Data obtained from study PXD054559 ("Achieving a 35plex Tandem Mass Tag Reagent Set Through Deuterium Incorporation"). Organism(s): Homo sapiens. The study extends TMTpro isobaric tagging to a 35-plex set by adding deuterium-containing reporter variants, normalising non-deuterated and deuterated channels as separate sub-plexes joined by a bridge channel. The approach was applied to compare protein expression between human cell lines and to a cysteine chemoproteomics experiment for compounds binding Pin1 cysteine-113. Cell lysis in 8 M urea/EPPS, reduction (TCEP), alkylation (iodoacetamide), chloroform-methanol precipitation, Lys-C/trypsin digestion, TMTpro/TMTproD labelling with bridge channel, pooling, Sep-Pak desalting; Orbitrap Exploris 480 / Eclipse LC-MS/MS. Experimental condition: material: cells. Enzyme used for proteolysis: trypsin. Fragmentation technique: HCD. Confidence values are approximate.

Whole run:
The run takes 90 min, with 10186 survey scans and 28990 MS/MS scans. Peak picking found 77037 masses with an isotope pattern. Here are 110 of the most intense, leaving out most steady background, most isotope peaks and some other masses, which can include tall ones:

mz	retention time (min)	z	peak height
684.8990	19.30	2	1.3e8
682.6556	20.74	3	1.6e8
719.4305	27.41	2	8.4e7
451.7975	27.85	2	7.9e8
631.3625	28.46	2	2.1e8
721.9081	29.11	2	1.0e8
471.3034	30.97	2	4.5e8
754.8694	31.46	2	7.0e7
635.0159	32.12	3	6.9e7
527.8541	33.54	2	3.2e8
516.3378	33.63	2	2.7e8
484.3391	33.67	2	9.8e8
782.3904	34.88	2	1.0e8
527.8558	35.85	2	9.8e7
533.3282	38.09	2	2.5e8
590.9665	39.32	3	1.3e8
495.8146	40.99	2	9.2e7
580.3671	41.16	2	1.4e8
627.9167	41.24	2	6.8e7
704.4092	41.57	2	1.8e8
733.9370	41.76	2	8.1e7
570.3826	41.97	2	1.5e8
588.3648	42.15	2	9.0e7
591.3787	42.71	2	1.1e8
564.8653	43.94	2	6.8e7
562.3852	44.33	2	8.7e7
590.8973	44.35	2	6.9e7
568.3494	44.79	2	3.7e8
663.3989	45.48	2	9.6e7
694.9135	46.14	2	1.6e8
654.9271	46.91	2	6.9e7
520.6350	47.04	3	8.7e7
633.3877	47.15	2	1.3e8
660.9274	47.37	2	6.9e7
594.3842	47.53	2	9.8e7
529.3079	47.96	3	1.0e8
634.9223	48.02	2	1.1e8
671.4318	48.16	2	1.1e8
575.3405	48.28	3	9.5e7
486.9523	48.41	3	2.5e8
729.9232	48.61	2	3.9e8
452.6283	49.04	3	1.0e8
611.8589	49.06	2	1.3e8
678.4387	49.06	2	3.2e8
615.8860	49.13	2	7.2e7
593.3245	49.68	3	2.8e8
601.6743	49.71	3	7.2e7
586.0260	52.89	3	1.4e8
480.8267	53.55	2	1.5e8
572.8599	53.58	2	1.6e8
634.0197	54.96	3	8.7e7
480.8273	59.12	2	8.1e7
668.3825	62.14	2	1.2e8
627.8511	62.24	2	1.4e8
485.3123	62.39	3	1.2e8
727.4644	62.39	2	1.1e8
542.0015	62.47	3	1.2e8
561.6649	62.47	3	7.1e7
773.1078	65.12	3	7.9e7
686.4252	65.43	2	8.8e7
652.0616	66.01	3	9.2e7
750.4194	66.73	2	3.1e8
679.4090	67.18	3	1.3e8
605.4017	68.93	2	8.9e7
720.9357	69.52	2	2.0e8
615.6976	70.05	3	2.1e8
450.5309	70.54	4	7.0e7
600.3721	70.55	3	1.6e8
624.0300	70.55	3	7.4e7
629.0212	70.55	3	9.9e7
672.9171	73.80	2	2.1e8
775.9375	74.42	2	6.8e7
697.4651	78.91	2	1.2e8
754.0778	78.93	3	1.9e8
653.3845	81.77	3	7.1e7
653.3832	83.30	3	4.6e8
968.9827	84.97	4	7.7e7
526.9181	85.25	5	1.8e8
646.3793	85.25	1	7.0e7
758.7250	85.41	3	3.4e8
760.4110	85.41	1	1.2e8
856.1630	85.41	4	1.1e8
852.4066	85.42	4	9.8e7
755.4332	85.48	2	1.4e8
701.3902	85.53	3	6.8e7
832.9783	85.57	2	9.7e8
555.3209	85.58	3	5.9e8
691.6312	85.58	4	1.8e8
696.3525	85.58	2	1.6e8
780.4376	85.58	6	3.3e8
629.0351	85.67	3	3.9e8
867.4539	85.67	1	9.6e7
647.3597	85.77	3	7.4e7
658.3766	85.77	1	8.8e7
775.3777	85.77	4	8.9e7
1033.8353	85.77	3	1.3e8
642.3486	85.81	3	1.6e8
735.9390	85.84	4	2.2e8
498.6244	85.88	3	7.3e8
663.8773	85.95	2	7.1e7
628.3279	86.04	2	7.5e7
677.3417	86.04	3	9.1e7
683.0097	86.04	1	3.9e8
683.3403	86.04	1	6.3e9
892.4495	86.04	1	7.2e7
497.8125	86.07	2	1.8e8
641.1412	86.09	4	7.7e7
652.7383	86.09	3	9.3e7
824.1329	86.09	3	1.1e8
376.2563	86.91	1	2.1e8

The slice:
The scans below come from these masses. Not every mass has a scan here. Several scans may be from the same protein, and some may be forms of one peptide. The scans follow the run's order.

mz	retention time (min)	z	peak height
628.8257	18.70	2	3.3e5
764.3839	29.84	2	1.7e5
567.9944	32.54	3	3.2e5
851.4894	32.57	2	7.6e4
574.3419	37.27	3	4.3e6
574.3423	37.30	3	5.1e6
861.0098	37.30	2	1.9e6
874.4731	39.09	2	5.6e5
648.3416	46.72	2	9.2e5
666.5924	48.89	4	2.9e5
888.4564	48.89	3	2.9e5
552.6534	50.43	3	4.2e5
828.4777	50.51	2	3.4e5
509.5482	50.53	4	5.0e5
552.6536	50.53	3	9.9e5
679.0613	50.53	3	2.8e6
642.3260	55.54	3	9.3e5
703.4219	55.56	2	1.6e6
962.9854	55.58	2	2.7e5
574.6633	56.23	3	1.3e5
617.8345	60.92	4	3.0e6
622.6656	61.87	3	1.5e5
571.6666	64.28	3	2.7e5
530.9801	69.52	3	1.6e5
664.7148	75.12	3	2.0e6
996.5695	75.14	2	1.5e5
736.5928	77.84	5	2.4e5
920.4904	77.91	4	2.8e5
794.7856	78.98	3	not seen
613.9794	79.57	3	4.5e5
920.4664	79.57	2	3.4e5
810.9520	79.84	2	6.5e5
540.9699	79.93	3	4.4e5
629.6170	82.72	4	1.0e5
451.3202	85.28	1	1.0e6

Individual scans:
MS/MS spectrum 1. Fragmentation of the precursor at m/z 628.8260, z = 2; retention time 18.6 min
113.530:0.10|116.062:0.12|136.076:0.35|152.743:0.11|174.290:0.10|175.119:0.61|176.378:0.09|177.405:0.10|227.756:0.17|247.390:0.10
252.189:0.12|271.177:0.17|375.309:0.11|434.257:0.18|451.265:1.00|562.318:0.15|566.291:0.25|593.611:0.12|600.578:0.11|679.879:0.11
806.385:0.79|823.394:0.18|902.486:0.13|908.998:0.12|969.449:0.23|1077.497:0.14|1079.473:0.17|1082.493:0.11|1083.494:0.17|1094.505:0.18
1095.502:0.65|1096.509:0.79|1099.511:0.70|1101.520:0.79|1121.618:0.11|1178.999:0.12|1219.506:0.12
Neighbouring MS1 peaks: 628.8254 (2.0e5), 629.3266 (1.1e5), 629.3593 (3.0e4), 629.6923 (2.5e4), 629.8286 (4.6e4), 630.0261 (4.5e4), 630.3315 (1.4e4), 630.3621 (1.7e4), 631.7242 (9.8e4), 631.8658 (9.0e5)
Top hit: [TMTpro]-EQEDYIR (0.99)
Peak labels:
* 175.12 = y1
* 451.27 = y3
* 566.29 = y4
* 823.39 = y6
* 434.26 = b1
* 562.32 = b2
* 806.39 = b4
* 969.45 = b5
* 271.18 = y2-NH3
* 136.08 = immonium Y

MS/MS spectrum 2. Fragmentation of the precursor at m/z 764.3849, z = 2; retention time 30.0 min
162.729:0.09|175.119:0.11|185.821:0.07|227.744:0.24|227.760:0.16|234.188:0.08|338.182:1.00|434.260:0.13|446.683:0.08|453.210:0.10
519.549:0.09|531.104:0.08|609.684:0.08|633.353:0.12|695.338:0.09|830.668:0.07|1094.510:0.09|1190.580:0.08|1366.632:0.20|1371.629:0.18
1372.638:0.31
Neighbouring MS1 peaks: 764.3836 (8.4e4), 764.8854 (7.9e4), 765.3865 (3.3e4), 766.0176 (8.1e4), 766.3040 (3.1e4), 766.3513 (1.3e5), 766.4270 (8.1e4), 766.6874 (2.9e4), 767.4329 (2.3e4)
Top hit: [TMTpro]-EAQAELEDYR (0.99)
Peak labels:
* 175.12 = y1
* 338.18 = y2
* 453.21 = y3
* 695.34 = y5
* 1094.51 = y9
* 434.26 = b1
* 633.35 = b3
* 1190.58 = b8

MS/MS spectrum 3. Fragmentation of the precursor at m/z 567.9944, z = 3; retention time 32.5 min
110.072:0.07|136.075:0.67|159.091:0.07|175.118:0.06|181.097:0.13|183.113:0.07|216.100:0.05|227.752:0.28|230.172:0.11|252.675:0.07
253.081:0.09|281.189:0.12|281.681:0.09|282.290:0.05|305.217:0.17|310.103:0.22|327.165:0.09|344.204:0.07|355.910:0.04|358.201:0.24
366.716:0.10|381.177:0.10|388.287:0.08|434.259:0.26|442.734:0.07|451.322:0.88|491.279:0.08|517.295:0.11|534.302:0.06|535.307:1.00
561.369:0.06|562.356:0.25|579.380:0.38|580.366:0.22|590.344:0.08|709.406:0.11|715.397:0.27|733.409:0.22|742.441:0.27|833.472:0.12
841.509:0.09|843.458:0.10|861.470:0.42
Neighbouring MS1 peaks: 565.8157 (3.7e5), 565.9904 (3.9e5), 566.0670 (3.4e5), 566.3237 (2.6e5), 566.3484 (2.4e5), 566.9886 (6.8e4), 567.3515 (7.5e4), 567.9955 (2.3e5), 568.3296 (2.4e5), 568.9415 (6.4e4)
Top hit: [TMTpro]-ETPTQVYQK[TMTpro] (0.99)
Peak labels:
* 451.32 = y1
* 579.38 = y2
* 742.44 = y3
* 841.51 = y4
* 434.26 = b1
* 535.31 = b2
* 733.41 = b4
* 861.47 = b5
* 561.37 = y2-H2O
* 562.36 = y2-NH3
* 281.68 = y2-NH3²⁺
* 517.30 = b2-H2O
* 715.40 = b4-H2O
* 843.46 = b5-H2O
* 833.47 = a5
* 327.17 = int(PTQ)
* 136.08 = immonium Y
* 305.22 = cleaved tag

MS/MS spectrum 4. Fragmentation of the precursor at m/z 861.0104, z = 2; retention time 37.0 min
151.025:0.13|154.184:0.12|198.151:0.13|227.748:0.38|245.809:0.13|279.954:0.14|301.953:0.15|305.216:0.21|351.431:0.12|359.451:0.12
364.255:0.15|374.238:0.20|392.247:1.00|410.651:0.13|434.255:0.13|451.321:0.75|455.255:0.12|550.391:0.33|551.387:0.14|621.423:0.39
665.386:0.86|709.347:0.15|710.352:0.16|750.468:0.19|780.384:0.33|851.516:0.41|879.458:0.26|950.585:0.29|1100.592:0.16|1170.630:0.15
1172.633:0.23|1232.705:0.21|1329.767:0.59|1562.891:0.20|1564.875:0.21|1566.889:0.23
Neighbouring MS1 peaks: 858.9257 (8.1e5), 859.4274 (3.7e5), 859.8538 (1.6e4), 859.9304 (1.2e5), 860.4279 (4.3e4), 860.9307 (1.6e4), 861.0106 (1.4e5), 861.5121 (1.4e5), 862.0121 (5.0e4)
Top hit: [TMTpro]-SPPGQVTEAVK[TMTpro] (0.99)
Peak labels:
* 451.32 = y1
* 550.39 = y2
* 621.42 = y3
* 750.47 = y4
* 851.52 = y5
* 950.59 = y6
* 1232.71 = y9
* 1329.77 = y10
* 665.39 = y10²⁺
* 392.25 = b1
* 1100.59 = b8
* 364.26 = a1
* 305.22 = cleaved tag

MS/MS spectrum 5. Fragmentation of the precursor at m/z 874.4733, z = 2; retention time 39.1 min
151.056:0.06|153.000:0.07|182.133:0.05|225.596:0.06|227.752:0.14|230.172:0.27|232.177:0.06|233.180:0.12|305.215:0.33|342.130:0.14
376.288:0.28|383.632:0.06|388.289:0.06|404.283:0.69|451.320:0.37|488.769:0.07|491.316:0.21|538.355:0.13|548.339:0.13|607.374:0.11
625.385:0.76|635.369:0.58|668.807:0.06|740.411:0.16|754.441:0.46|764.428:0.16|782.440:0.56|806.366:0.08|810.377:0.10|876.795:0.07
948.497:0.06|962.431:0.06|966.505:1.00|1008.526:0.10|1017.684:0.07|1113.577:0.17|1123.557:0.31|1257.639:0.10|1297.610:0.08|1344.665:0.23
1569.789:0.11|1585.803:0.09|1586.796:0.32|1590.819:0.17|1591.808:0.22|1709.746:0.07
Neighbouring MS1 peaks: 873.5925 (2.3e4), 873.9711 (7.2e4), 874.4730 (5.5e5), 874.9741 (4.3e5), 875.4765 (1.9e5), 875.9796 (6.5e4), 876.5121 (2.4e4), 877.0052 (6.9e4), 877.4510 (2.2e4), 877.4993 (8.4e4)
Top hit: [TMTpro]-VSGSFPEDSSK[TMTpro] (0.99)
Peak labels:
* 451.32 = y1
* 538.36 = y2
* 625.39 = y3
* 740.41 = y4
* 966.51 = y6
* 1113.58 = y7
* 1257.64 = y9
* 1344.67 = y10
* 404.28 = b1
* 491.32 = b2
* 548.34 = b3
* 635.37 = b4
* 782.44 = b5
* 1008.53 = b7
* 1123.56 = b8
* 1297.61 = b10
* 607.37 = y3-H2O
* 948.50 = y6-H2O
* 764.43 = b5-H2O
* 376.29 = a1
* 754.44 = a5
* 342.13 = int(PED)
* 305.22 = cleaved tag

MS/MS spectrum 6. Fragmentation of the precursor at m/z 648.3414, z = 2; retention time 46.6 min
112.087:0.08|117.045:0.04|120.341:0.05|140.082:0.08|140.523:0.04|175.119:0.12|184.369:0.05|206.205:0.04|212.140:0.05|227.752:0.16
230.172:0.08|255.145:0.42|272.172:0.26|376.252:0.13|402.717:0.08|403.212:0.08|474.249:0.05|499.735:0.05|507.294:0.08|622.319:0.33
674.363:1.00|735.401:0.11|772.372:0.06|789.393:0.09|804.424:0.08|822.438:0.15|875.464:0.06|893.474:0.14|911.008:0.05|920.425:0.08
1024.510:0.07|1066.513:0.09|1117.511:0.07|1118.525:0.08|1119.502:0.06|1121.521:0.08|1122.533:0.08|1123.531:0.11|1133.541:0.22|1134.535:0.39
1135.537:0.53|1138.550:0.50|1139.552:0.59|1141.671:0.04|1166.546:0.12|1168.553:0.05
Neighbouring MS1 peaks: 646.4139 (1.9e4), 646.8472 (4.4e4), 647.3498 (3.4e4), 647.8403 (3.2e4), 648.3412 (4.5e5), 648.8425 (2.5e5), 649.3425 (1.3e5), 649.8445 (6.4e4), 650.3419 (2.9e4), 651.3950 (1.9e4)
Top hit: [TMTpro]-AMDISAMPR (0.99)
Peak labels:
* 175.12 = y1
* 272.17 = y2
* 403.21 = y3
* 474.25 = y4
* 674.36 = y6
* 789.39 = y7
* 920.43 = y8
* 376.25 = b1
* 507.29 = b2
* 622.32 = b3
* 735.40 = b4
* 822.44 = b5
* 893.47 = b6
* 1024.51 = b7
* 255.15 = y2-NH3
* 772.37 = y7-NH3
* 804.42 = b5-H2O
* 875.46 = b6-H2O
* 112.09 = immonium R-NH3

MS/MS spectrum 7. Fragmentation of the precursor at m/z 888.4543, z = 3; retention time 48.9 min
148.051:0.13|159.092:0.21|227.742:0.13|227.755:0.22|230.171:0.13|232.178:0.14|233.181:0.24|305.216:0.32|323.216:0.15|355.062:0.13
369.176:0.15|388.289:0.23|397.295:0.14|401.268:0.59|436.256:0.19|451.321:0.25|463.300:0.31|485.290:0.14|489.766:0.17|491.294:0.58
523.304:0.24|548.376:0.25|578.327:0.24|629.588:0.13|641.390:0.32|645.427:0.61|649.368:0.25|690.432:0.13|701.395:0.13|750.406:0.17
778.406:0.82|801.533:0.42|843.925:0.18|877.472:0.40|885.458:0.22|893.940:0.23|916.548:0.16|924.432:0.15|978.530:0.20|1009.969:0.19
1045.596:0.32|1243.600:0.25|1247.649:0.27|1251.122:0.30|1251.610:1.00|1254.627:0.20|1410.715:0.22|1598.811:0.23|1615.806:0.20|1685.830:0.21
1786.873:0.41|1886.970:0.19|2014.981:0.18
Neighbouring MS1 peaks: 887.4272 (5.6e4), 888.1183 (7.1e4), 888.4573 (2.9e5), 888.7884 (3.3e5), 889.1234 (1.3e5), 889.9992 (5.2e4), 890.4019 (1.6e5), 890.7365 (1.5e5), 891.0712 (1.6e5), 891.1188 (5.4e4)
Top hit: [TMTpro]-WSAEVTSSTYSDEDRPPK[TMTpro] (0.99)
Peak labels:
* 451.32 = y1
* 548.38 = y2
* 645.43 = y3
* 323.22 = y3²⁺
* 801.53 = y4
* 401.27 = y4²⁺
* 916.55 = y5
* 1045.60 = y6
* 523.30 = y6²⁺
* 1247.65 = y8
* 1410.72 = y9
* 1598.81 = y11
* 1685.83 = y12
* 1786.87 = y13
* 893.94 = y13²⁺
* 2014.98 = y15
* 491.29 = b1
* 578.33 = b2
* 649.37 = b3
* 778.41 = b4
* 877.47 = b5
* 978.53 = b6
* 1009.97 = b15²⁺
* 463.30 = a1
* 750.41 = a4
* 159.09 = immonium W
* 305.22 = cleaved tag

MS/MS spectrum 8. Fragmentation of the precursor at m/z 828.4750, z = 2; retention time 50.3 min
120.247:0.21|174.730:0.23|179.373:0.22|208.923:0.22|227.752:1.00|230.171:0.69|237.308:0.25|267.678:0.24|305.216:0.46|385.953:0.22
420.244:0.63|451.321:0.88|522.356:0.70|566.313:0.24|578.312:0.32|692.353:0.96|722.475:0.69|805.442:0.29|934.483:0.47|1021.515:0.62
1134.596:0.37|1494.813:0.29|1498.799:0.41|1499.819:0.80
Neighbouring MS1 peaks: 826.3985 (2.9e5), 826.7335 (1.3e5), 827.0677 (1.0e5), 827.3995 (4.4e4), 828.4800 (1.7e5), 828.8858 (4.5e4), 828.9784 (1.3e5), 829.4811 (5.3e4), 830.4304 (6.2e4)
Top hit: [TMTpro]-DSANLESLAK[TMTpro] (0.99)
Peak labels:
* 451.32 = y1
* 522.36 = y2
* 722.48 = y4
* 420.24 = b1
* 578.31 = b3
* 692.35 = b4
* 805.44 = b5
* 934.48 = b6
* 1021.52 = b7
* 1134.60 = b8
* 305.22 = cleaved tag

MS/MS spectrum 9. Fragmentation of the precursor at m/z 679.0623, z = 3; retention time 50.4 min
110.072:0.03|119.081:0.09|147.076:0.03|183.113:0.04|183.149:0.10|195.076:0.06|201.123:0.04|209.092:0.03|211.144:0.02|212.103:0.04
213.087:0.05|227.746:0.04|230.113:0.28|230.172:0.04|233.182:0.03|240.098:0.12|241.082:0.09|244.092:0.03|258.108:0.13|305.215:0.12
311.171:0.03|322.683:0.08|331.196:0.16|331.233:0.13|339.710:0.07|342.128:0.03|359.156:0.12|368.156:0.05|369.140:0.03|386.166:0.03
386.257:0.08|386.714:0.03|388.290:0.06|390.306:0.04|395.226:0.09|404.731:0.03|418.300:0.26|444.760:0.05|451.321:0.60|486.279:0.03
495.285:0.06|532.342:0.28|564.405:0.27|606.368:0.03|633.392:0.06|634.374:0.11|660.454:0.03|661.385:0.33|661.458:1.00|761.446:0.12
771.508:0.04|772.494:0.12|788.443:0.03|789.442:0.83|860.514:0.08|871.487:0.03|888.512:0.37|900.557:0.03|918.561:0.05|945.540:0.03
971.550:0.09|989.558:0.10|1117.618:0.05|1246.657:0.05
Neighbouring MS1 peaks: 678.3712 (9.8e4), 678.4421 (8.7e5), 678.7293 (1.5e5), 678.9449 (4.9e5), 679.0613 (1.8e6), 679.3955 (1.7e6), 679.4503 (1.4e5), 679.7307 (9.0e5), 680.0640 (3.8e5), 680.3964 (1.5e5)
Top hit: [TMTpro]-LNEQVTQEQPLK[TMTpro] (0.99)
Peak labels:
* 451.32 = y1
* 564.41 = y2
* 661.46 = y3
* 331.23 = y3²⁺
* 918.56 = y5
* 418.30 = b1
* 532.34 = b2
* 661.39 = b3
* 789.44 = b4
* 888.51 = b5
* 989.56 = b6
* 1117.62 = b7
* 1246.66 = b8
* 771.51 = y4-H2O
* 772.49 = y4-NH3
* 900.56 = y5-H2O
* 871.49 = b5-NH3
* 971.55 = b6-H2O
* 390.31 = a1
* 633.39 = a3
* 761.45 = a4
* 860.51 = a5
* 183.11 = int(VT-H2O)
* 183.15 = int(PL-CO)
* 201.12 = int(VT)
* 211.14 = int(PL)
* 212.10 = int(TQ-H2O)
* 230.11 = int(TQ)
* 240.10 = int(EQ-H2O)
* 244.09 = int(NE)
* 258.11 = int(EQ)
* 359.16 = int(TQE)
* 368.16 = int(QEQ-H2O)
* 386.17 = int(QEQ)
* 305.22 = cleaved tag

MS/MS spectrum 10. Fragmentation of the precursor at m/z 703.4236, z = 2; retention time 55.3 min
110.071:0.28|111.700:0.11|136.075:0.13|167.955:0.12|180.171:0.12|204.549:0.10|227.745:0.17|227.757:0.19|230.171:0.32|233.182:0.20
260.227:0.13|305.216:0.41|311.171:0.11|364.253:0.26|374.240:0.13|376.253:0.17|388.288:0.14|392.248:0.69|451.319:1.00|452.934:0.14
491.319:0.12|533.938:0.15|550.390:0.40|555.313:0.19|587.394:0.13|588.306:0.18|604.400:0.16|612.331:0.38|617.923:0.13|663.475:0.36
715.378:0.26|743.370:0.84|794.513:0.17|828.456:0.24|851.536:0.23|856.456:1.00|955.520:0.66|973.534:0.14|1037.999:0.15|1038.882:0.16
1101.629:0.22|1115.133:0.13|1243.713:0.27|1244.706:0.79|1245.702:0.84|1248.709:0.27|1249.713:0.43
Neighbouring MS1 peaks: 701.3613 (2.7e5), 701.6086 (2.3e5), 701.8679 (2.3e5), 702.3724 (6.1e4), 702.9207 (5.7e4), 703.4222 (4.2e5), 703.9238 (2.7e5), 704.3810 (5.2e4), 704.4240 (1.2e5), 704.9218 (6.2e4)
Top hit: [TMTpro]-SYGMLVK[TMTpro] (0.99)
Peak labels:
* 451.32 = y1
* 550.39 = y2
* 663.48 = y3
* 794.51 = y4
* 851.54 = y5
* 392.25 = b1
* 555.31 = b2
* 612.33 = b3
* 743.37 = b4
* 856.46 = b5
* 955.52 = b6
* 364.25 = a1
* 715.38 = a4
* 828.46 = a5
* 136.08 = immonium Y
* 305.22 = cleaved tag

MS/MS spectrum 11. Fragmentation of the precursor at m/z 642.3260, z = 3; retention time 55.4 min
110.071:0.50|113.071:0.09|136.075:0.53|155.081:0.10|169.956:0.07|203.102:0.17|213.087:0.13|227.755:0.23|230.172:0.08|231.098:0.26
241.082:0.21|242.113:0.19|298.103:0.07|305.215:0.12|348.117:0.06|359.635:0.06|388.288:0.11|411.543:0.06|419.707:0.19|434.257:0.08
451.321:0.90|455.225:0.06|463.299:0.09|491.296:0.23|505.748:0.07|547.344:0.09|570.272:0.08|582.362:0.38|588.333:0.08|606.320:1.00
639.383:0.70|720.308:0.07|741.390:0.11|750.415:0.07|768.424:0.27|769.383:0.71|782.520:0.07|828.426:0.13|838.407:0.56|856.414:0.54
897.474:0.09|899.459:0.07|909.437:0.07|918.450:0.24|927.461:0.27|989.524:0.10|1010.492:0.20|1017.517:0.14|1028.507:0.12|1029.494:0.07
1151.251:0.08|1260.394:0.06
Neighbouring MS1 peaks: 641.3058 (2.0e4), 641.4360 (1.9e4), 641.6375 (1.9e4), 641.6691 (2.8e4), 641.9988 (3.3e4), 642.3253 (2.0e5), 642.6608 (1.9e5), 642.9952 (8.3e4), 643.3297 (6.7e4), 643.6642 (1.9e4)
Top hit: [TMTpro]-WDYSATEEGMK[TMTpro] (0.99)
Peak labels:
* 451.32 = y1
* 582.36 = y2
* 639.38 = y3
* 768.42 = y4
* 897.47 = y5
* 491.30 = b1
* 606.32 = b2
* 769.38 = b3
* 856.41 = b4
* 927.46 = b5
* 1028.51 = b6
* 750.42 = y4-H2O
* 838.41 = b4-H2O
* 909.44 = b5-H2O
* 1010.49 = b6-H2O
* 463.30 = a1
* 741.39 = a3
* 828.43 = a4
* 899.46 = a5
* 203.10 = int(TE-CO)
* 213.09 = int(TE-H2O)
* 231.10 = int(TE)
* 136.08 = immonium Y
* 305.22 = cleaved tag

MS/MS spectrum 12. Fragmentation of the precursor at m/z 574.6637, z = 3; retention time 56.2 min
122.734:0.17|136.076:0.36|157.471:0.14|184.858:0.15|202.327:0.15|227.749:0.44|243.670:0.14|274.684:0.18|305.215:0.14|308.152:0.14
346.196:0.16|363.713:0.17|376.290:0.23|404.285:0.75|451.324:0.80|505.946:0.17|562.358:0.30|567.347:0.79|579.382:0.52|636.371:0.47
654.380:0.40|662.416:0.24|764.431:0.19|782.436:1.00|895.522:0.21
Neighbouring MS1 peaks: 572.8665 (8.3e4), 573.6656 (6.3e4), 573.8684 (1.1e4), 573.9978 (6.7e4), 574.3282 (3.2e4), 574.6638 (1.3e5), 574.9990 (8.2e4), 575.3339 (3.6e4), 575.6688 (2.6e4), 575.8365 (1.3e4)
Top hit: [TMTpro]-VYSQLTM[Oxidation]QK[TMTpro] (0.99)
Peak labels:
* 451.32 = y1
* 579.38 = y2
* 363.71 = y3²⁺
* 404.29 = b1
* 567.35 = b2
* 654.38 = b3
* 782.44 = b4
* 895.52 = b5
* 562.36 = y2-NH3
* 662.42 = y3-CH4SO
* 636.37 = b3-H2O
* 764.43 = b4-H2O
* 376.29 = a1
* 136.08 = immonium Y
* 305.22 = cleaved tag

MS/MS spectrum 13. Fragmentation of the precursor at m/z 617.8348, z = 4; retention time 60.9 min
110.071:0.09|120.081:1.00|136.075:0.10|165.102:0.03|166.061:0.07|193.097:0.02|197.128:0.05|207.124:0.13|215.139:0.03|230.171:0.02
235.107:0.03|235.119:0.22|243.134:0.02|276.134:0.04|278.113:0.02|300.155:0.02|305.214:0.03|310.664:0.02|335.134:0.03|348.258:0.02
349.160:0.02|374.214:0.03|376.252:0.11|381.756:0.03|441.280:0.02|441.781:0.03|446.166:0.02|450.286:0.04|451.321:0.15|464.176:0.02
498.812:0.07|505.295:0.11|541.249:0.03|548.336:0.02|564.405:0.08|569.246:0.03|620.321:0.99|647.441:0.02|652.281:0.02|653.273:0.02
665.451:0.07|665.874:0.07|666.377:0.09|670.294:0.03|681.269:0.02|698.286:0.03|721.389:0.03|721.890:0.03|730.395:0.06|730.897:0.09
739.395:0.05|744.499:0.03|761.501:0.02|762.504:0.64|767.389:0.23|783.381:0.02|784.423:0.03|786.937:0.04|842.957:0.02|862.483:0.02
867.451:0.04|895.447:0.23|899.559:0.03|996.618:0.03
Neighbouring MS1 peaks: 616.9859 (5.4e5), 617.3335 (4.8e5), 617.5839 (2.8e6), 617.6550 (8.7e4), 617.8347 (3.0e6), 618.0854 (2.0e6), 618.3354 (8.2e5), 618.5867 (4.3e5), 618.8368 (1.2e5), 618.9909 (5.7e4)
Top hit: [TMTpro]-AEDFQIEGYNPHPTIK[TMTpro] isolated at M+1 (0.99)
Peak labels:
* 451.32 = y1
* 564.41 = y2
* 665.45 = y3
* 762.50 = y4
* 381.76 = y4²⁺
* 899.56 = y5
* 450.29 = y5²⁺
* 996.62 = y6
* 498.81 = y6²⁺
* 665.87 = y9²⁺
* 730.40 = y10²⁺
* 786.94 = y11²⁺
* 376.25 = b1
* 505.30 = b2
* 620.32 = b3
* 767.39 = b4
* 895.45 = b5
* 647.44 = y3-H2O
* 744.50 = y4-H2O
* 441.28 = y5-H2O²⁺
* 721.39 = y10-H2O²⁺
* 721.89 = y10-NH3²⁺
* 348.26 = a1
* 739.40 = a4
* 867.45 = a5
* 197.13 = int(TI-H2O)
* 207.12 = int(PH-CO)
* 215.14 = int(TI)
* 235.12 = int(PH)
* 243.13 = int(IE)
* 276.13 = int(FQ)
* 278.11 = int(YN)
* 300.16 = int(IEG)
* 335.13 = int(GYN)
* 349.16 = int(NPH)
* 464.18 = int(EGYN)
* 110.07 = immonium H
* 120.08 = immonium F
* 136.08 = immonium Y
* 305.21 = cleaved tag
* 441.78 = y5-H2O²⁺ M+1
* 666.38 = y9²⁺ M+1
* 730.90 = y10²⁺ M+1

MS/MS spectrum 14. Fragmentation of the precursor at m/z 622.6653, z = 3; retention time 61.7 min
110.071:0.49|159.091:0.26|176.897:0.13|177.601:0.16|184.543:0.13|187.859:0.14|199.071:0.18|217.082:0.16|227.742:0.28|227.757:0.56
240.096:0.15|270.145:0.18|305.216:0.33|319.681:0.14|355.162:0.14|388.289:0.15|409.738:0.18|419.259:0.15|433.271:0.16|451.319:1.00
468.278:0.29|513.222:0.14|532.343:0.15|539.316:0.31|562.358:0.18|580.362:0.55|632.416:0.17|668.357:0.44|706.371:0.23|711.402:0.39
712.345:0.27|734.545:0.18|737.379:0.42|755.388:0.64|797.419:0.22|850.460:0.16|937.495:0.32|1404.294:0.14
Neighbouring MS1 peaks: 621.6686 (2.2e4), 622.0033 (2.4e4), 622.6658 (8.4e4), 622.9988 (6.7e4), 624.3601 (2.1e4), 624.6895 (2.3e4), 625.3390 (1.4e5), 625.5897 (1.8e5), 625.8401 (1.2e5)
Top hit: [TMTpro]-YAESLSEAMEK[TMTpro] (0.99)
Peak labels:
* 451.32 = y1
* 580.36 = y2
* 711.40 = y3
* 468.28 = b1
* 539.32 = b2
* 668.36 = b3
* 755.39 = b4
* 737.38 = b4-H2O
* 850.46 = b5-H2O
* 937.50 = b6-H2O
* 199.07 = int(ES-H2O)
* 217.08 = int(ES)
* 305.22 = cleaved tag

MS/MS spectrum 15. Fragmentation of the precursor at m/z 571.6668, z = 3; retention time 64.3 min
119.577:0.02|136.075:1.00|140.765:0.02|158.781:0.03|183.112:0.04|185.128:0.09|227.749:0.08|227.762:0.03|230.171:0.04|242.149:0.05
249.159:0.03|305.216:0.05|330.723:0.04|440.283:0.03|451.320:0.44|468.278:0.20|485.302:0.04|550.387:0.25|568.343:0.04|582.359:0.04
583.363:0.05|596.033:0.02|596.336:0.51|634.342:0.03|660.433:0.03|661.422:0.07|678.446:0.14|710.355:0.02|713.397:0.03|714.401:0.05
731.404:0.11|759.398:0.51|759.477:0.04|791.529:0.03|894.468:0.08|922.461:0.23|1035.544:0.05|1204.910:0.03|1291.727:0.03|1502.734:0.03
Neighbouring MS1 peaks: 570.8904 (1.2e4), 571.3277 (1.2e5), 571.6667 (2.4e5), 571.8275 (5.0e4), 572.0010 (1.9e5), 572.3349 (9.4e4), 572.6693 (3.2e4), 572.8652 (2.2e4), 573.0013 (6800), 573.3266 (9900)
Top hit: [TMTpro]-YQYYLQVK[TMTpro] (0.99)
Peak labels:
* 451.32 = y1
* 550.39 = y2
* 678.45 = y3
* 791.53 = y4
* 468.28 = b1
* 596.34 = b2
* 759.40 = b3
* 922.46 = b4
* 1035.54 = b5
* 660.43 = y3-H2O
* 661.42 = y3-NH3
* 440.28 = a1
* 568.34 = a2
* 731.40 = a3
* 894.47 = a4
* 242.15 = int(LQ)
* 136.08 = immonium Y
* 305.22 = cleaved tag

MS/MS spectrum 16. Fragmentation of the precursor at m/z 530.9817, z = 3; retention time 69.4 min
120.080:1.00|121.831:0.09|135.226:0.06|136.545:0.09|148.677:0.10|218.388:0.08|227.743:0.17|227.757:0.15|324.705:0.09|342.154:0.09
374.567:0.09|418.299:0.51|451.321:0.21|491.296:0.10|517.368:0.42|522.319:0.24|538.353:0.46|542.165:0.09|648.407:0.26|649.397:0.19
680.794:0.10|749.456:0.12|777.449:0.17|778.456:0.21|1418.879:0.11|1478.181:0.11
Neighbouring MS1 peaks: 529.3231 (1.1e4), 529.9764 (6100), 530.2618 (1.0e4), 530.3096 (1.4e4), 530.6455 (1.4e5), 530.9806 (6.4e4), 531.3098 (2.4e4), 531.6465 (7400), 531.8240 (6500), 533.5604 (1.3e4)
Top hit: [TMTpro]-LVMEFQSK[TMTpro] isolated at M+1 (0.99)
Peak labels:
* 451.32 = y1
* 538.35 = y2
* 418.30 = b1
* 517.37 = b2
* 648.41 = b3
* 777.45 = b4
* 324.71 = y3-H2O²⁺
* 749.46 = a4
* 120.08 = immonium F
* 778.46 = b4 M+1

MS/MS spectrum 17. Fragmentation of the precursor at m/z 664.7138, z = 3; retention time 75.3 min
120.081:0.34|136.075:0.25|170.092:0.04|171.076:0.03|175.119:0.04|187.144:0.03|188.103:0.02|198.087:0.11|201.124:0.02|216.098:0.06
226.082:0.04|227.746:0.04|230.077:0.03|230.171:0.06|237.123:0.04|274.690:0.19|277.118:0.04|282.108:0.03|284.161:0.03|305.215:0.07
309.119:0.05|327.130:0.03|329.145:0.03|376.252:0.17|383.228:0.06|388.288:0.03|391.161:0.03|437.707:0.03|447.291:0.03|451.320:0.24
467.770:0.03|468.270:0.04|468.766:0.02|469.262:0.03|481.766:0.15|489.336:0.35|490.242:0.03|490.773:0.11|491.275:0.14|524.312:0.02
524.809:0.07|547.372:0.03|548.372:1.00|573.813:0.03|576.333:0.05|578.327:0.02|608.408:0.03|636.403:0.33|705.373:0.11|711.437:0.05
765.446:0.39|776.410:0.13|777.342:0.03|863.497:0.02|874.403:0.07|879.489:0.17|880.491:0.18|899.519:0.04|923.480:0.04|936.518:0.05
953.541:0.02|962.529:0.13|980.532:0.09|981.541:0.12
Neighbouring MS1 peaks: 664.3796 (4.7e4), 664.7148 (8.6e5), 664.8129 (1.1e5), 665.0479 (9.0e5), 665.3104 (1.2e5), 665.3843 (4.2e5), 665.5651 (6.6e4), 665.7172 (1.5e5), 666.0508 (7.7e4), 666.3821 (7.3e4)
Top hit: [TMTpro]-AIFENTLSTYPK[TMTpro] (0.99)
Peak labels:
* 451.32 = y1
* 548.37 = y2
* 274.69 = y2²⁺
* 711.44 = y3
* 899.52 = y5
* 376.25 = b1
* 489.34 = b2
* 636.40 = b3
* 765.45 = b4
* 879.49 = b5
* 980.53 = b6
* 962.53 = b6-H2O
* 608.41 = a3
* 188.10 = int(NT-CO)
* 198.09 = int(NT-H2O)
* 201.12 = int(LS)
* 216.10 = int(NT)
* 277.12 = int(FE)
* 391.16 = int(FEN)
* 120.08 = immonium F
* 136.08 = immonium Y
* 305.22 = cleaved tag
* 880.49 = b5 M+1

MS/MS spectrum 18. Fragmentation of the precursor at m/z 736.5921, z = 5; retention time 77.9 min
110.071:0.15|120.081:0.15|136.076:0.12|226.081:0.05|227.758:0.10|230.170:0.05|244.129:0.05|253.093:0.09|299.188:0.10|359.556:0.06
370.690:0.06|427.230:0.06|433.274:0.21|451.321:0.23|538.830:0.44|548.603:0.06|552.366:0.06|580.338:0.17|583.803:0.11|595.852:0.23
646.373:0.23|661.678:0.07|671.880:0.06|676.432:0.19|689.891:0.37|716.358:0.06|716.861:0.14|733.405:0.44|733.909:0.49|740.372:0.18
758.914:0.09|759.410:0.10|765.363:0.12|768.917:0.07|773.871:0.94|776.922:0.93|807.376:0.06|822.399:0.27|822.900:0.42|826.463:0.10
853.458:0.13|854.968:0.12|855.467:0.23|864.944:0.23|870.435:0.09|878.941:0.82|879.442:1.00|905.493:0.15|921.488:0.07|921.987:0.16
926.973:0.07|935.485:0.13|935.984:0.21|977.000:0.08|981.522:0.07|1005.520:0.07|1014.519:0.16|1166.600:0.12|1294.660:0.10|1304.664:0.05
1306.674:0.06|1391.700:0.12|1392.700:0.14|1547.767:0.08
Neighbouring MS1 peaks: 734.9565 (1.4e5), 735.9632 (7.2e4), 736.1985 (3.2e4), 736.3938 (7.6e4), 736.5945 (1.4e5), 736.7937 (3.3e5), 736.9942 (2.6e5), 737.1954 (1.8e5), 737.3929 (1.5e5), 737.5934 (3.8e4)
Top hit: [TMTpro]-QFC[Carbamidomethyl]LQNAQHDPLLTGVSSSTNPFRPQK[TMTpro] (0.99)
Peak labels:
* 451.32 = y1
* 676.43 = y3
* 538.83 = y6²⁺
* 359.56 = y6³⁺
* 595.85 = y7²⁺
* 646.37 = y8²⁺
* 689.89 = y9²⁺
* 733.41 = y10²⁺
* 776.92 = y11²⁺
* 826.46 = y12²⁺
* 854.97 = y13²⁺
* 905.49 = y14²⁺
* 433.27 = b1
* 580.34 = b2
* 740.37 = b3
* 853.46 = b4
* 981.52 = b5
* 1166.60 = b7
* 1294.66 = b8
* 716.36 = b9²⁺
* 773.87 = b10²⁺
* 822.40 = b11²⁺
* 878.94 = b12²⁺
* 935.49 = b13²⁺
* 1014.52 = b15²⁺
* 765.36 = b10-NH3²⁺
* 870.44 = b12-NH3²⁺
* 926.97 = b13-NH3²⁺
* 977.00 = b14-H2O²⁺
* 1005.52 = b15-H2O²⁺
* 244.13 = int(GVS)
* 253.09 = int(HD)
* 427.23 = int(LQNA)
* 110.07 = immonium H
* 120.08 = immonium F
* 733.91 = y10²⁺ M+1
* 822.90 = b11²⁺ M+1
* 855.47 = y13²⁺ M+1
* 879.44 = b12²⁺ M+1
* 935.98 = b13²⁺ M+1

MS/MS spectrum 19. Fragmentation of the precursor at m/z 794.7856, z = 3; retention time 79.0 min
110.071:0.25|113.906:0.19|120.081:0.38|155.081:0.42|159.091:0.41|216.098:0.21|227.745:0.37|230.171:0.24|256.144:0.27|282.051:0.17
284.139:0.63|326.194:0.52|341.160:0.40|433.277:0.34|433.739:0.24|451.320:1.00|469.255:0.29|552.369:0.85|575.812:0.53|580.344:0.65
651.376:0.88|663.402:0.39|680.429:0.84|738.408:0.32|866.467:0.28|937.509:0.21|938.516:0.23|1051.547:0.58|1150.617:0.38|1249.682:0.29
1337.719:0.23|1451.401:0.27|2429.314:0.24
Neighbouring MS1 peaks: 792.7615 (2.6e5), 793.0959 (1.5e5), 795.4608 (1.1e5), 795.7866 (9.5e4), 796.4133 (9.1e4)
Top hit: [TMTpro]-QFASQANVVGPWIQTK[TMTpro] (0.99)
Peak labels:
* 451.32 = y1
* 552.37 = y2
* 680.43 = y3
* 433.28 = b1
* 580.34 = b2
* 651.38 = b3
* 738.41 = b4
* 866.47 = b5
* 937.51 = b6
* 1051.55 = b7
* 1150.62 = b8
* 1249.68 = b9
* 663.40 = y3-NH3
* 155.08 = int(GP)
* 216.10 = int(SQ)
* 256.14 = int(PW-CO)
* 284.14 = int(PW)
* 341.16 = int(GPW)
* 120.08 = immonium F
* 159.09 = immonium W
* 938.52 = b6 M+1

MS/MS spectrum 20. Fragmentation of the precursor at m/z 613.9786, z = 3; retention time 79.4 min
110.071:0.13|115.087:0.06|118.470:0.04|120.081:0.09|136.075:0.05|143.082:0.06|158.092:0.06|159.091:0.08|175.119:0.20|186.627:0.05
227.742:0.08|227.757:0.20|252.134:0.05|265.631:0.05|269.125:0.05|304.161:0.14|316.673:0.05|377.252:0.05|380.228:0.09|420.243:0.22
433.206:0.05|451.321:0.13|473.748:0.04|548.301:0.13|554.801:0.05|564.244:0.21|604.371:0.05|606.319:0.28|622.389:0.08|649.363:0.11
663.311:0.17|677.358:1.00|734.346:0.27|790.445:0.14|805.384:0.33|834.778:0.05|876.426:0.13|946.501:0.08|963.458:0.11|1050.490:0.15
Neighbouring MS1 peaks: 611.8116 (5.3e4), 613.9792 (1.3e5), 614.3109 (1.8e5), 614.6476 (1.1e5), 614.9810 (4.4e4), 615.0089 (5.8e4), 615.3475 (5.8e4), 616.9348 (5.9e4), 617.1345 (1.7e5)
Top hit: [TMTpro]-DWALSSAAAVMEER (0.99)
Peak labels:
* 175.12 = y1
* 304.16 = y2
* 433.21 = y3
* 564.24 = y4
* 663.31 = y5
* 734.35 = y6
* 805.38 = y7
* 876.43 = y8
* 963.46 = y9
* 1050.49 = y10
* 420.24 = b1
* 606.32 = b2
* 677.36 = b3
* 790.45 = b4
* 158.09 = y1-NH3
* 946.50 = b6-H2O
* 649.36 = a3
* 115.09 = int(AA-CO)
* 143.08 = int(AA)
* 159.09 = immonium W

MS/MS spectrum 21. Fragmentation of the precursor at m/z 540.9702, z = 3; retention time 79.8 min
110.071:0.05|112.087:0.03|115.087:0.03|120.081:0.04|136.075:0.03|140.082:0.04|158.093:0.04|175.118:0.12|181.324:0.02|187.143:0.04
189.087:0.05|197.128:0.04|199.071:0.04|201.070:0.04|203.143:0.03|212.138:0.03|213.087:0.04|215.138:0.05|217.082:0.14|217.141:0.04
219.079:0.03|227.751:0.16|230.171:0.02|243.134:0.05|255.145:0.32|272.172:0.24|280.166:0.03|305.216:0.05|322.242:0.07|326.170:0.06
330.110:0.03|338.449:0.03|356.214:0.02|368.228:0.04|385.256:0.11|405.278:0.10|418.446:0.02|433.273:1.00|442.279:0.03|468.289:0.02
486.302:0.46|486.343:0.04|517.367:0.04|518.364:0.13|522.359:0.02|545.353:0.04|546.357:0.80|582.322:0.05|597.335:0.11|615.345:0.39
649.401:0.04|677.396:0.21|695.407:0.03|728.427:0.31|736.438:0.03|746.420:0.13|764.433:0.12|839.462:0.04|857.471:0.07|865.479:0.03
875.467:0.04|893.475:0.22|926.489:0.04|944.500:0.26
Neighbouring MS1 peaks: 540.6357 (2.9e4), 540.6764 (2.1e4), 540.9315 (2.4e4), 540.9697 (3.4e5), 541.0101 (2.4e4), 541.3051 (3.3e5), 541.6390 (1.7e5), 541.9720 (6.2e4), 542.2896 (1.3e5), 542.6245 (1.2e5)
Top hit: [TMTpro]-QLMSELETLPR (0.99)
Peak labels:
* 175.12 = y1
* 272.17 = y2
* 385.26 = y3
* 486.30 = y4
* 615.35 = y5
* 728.43 = y6
* 857.47 = y7
* 944.50 = y8
* 433.27 = b1
* 546.36 = b2
* 677.40 = b3
* 764.43 = b4
* 893.48 = b5
* 158.09 = y1-NH3
* 255.15 = y2-NH3
* 368.23 = y3-NH3
* 468.29 = y4-H2O
* 597.34 = y5-H2O
* 839.46 = y7-H2O
* 926.49 = y8-H2O
* 746.42 = b4-H2O
* 875.47 = b5-H2O
* 405.28 = a1
* 518.36 = a2
* 649.40 = a3
* 736.44 = a4
* 865.48 = a5
* 187.14 = int(TL-CO)
* 189.09 = int(SE-CO)
* 197.13 = int(TL-H2O)
* 199.07 = int(SE-H2O)
* 201.07 = int(MS-H2O)
* 215.14 = int(TL)
* 217.08 = int(SE)
* 219.08 = int(MS)
* 243.13 = int(EL)
* 112.09 = immonium R-NH3
* 305.22 = cleaved tag

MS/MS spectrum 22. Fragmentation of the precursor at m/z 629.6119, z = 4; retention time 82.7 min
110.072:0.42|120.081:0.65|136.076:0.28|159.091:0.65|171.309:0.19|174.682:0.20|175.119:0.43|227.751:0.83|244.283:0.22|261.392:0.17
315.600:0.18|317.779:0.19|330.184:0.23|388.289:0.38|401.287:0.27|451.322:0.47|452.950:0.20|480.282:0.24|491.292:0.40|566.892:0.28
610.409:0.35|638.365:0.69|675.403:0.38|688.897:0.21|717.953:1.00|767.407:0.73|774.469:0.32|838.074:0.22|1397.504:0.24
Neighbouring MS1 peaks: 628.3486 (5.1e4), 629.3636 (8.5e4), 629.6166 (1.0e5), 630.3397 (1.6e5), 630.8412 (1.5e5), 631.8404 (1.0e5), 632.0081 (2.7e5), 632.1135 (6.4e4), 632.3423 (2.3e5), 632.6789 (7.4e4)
Top hit: [TMTpro]-WFEENASQSTVK[TMTpro]VLIR (0.99)
Peak labels:
* 175.12 = y1
* 401.29 = y3
* 566.89 = y7²⁺
* 610.41 = y8²⁺
* 717.95 = y10²⁺
* 491.29 = b1
* 638.37 = b2
* 767.41 = b3
* 120.08 = immonium F
* 159.09 = immonium W

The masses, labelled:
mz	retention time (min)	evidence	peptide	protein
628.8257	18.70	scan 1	[TMTpro]-EQEDYIR	CEP170 (or a close relative)
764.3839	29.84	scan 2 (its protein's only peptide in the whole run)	[TMTpro]-EAQAELEDYR	RAI14 (rests on one peptide)
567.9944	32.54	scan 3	[TMTpro]-ETPTQVYQK[TMTpro]	CEP170
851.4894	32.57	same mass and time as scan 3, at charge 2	[TMTpro]-ETPTQVYQK[TMTpro]	CEP170
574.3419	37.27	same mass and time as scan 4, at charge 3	[TMTpro]-SPPGQVTEAVK[TMTpro]	AKR1B1
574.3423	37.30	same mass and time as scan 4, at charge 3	[TMTpro]-SPPGQVTEAVK[TMTpro]	AKR1B1
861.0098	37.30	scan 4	[TMTpro]-SPPGQVTEAVK[TMTpro]	AKR1B1
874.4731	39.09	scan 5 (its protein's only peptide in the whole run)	[TMTpro]-VSGSFPEDSSK[TMTpro]	STX7 (rests on one peptide)
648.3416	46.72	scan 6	[TMTpro]-AMDISAMPR	CEP170
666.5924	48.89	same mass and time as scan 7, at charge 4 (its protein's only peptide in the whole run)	[TMTpro]-WSAEVTSSTYSDEDRPPK[TMTpro]	ERRFI1 (rests on one peptide)
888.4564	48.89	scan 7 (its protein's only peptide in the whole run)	[TMTpro]-WSAEVTSSTYSDEDRPPK[TMTpro]	ERRFI1 (rests on one peptide)
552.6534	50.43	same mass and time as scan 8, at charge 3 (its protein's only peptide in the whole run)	[TMTpro]-DSANLESLAK[TMTpro]	DUSP9 (rests on one peptide)
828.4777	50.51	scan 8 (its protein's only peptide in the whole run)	[TMTpro]-DSANLESLAK[TMTpro]	DUSP9 (rests on one peptide)
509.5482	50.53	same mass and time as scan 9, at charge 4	[TMTpro]-LNEQVTQEQPLK[TMTpro]	PDCD11
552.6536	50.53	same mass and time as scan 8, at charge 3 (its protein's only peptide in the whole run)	[TMTpro]-DSANLESLAK[TMTpro]	DUSP9 (rests on one peptide)
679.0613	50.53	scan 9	[TMTpro]-LNEQVTQEQPLK[TMTpro]	PDCD11
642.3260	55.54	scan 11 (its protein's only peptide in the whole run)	[TMTpro]-WDYSATEEGMK[TMTpro]	DBR1 (rests on one peptide)
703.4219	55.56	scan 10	[TMTpro]-SYGMLVK[TMTpro]	PDCD11
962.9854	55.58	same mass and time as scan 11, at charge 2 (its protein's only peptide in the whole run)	[TMTpro]-WDYSATEEGMK[TMTpro]	DBR1 (rests on one peptide)
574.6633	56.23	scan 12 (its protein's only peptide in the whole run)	[TMTpro]-VYSQLTM[Oxidation]QK[TMTpro]	EPS8L2 (rests on one peptide)
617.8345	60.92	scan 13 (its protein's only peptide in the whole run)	[TMTpro]-AEDFQIEGYNPHPTIK[TMTpro] isolated at M+1	TYMS (rests on one peptide)
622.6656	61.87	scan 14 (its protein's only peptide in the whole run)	[TMTpro]-YAESLSEAMEK[TMTpro]	BLTP3A (rests on one peptide)
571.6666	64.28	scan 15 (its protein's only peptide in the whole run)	[TMTpro]-YQYYLQVK[TMTpro]	PTPN14 (rests on one peptide)
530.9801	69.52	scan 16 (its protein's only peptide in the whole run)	[TMTpro]-LVMEFQSK[TMTpro] isolated at M+1	BLTP3A (rests on one peptide)
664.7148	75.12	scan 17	[TMTpro]-AIFENTLSTYPK[TMTpro]	PDCD11
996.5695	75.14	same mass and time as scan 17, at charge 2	[TMTpro]-AIFENTLSTYPK[TMTpro]	PDCD11
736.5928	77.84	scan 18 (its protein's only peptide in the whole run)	[TMTpro]-QFC[Carbamidomethyl]LQNAQHDPLLTGVSSSTNPFRPQK[TMTpro]	GNG5B (or a close relative) (rests on one peptide)
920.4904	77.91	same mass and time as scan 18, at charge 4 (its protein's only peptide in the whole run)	[TMTpro]-QFC[Carbamidomethyl]LQNAQHDPLLTGVSSSTNPFRPQK[TMTpro]	GNG5B (or a close relative) (rests on one peptide)
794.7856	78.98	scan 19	[TMTpro]-QFASQANVVGPWIQTK[TMTpro]	ACTN4
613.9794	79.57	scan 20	[TMTpro]-DWALSSAAAVMEER	CEP170
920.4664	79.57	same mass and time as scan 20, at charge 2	[TMTpro]-DWALSSAAAVMEER	CEP170
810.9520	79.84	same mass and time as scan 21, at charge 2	[TMTpro]-QLMSELETLPR	CCDC22
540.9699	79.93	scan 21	[TMTpro]-QLMSELETLPR	CCDC22
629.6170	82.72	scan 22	[TMTpro]-WFEENASQSTVK[TMTpro]VLIR	ILF2
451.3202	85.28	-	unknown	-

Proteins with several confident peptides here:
- Scans 1, 3, 6 and 20: 4 peptides of Centrosomal protein of 170 kDa (CEP170, Q5SW79). These scans cover residues 164-172, 547-560, 681-689 and 1287-1293 of its 1584 residues. 1 of the peptides could also come from a close relative.
- Scans 9, 10 and 17: 3 peptides of Protein RRP5 homolog (PDCD11, Q14690). These scans cover residues 123-134, 465-471 and 1782-1793 of its 1871 residues.
- Scans 14 and 16: 2 peptides of Bridge-like lipid transfer protein family member 3A (BLTP3A, Q6BDS2). These scans cover residues 256-266 and 397-404 of its 1440 residues.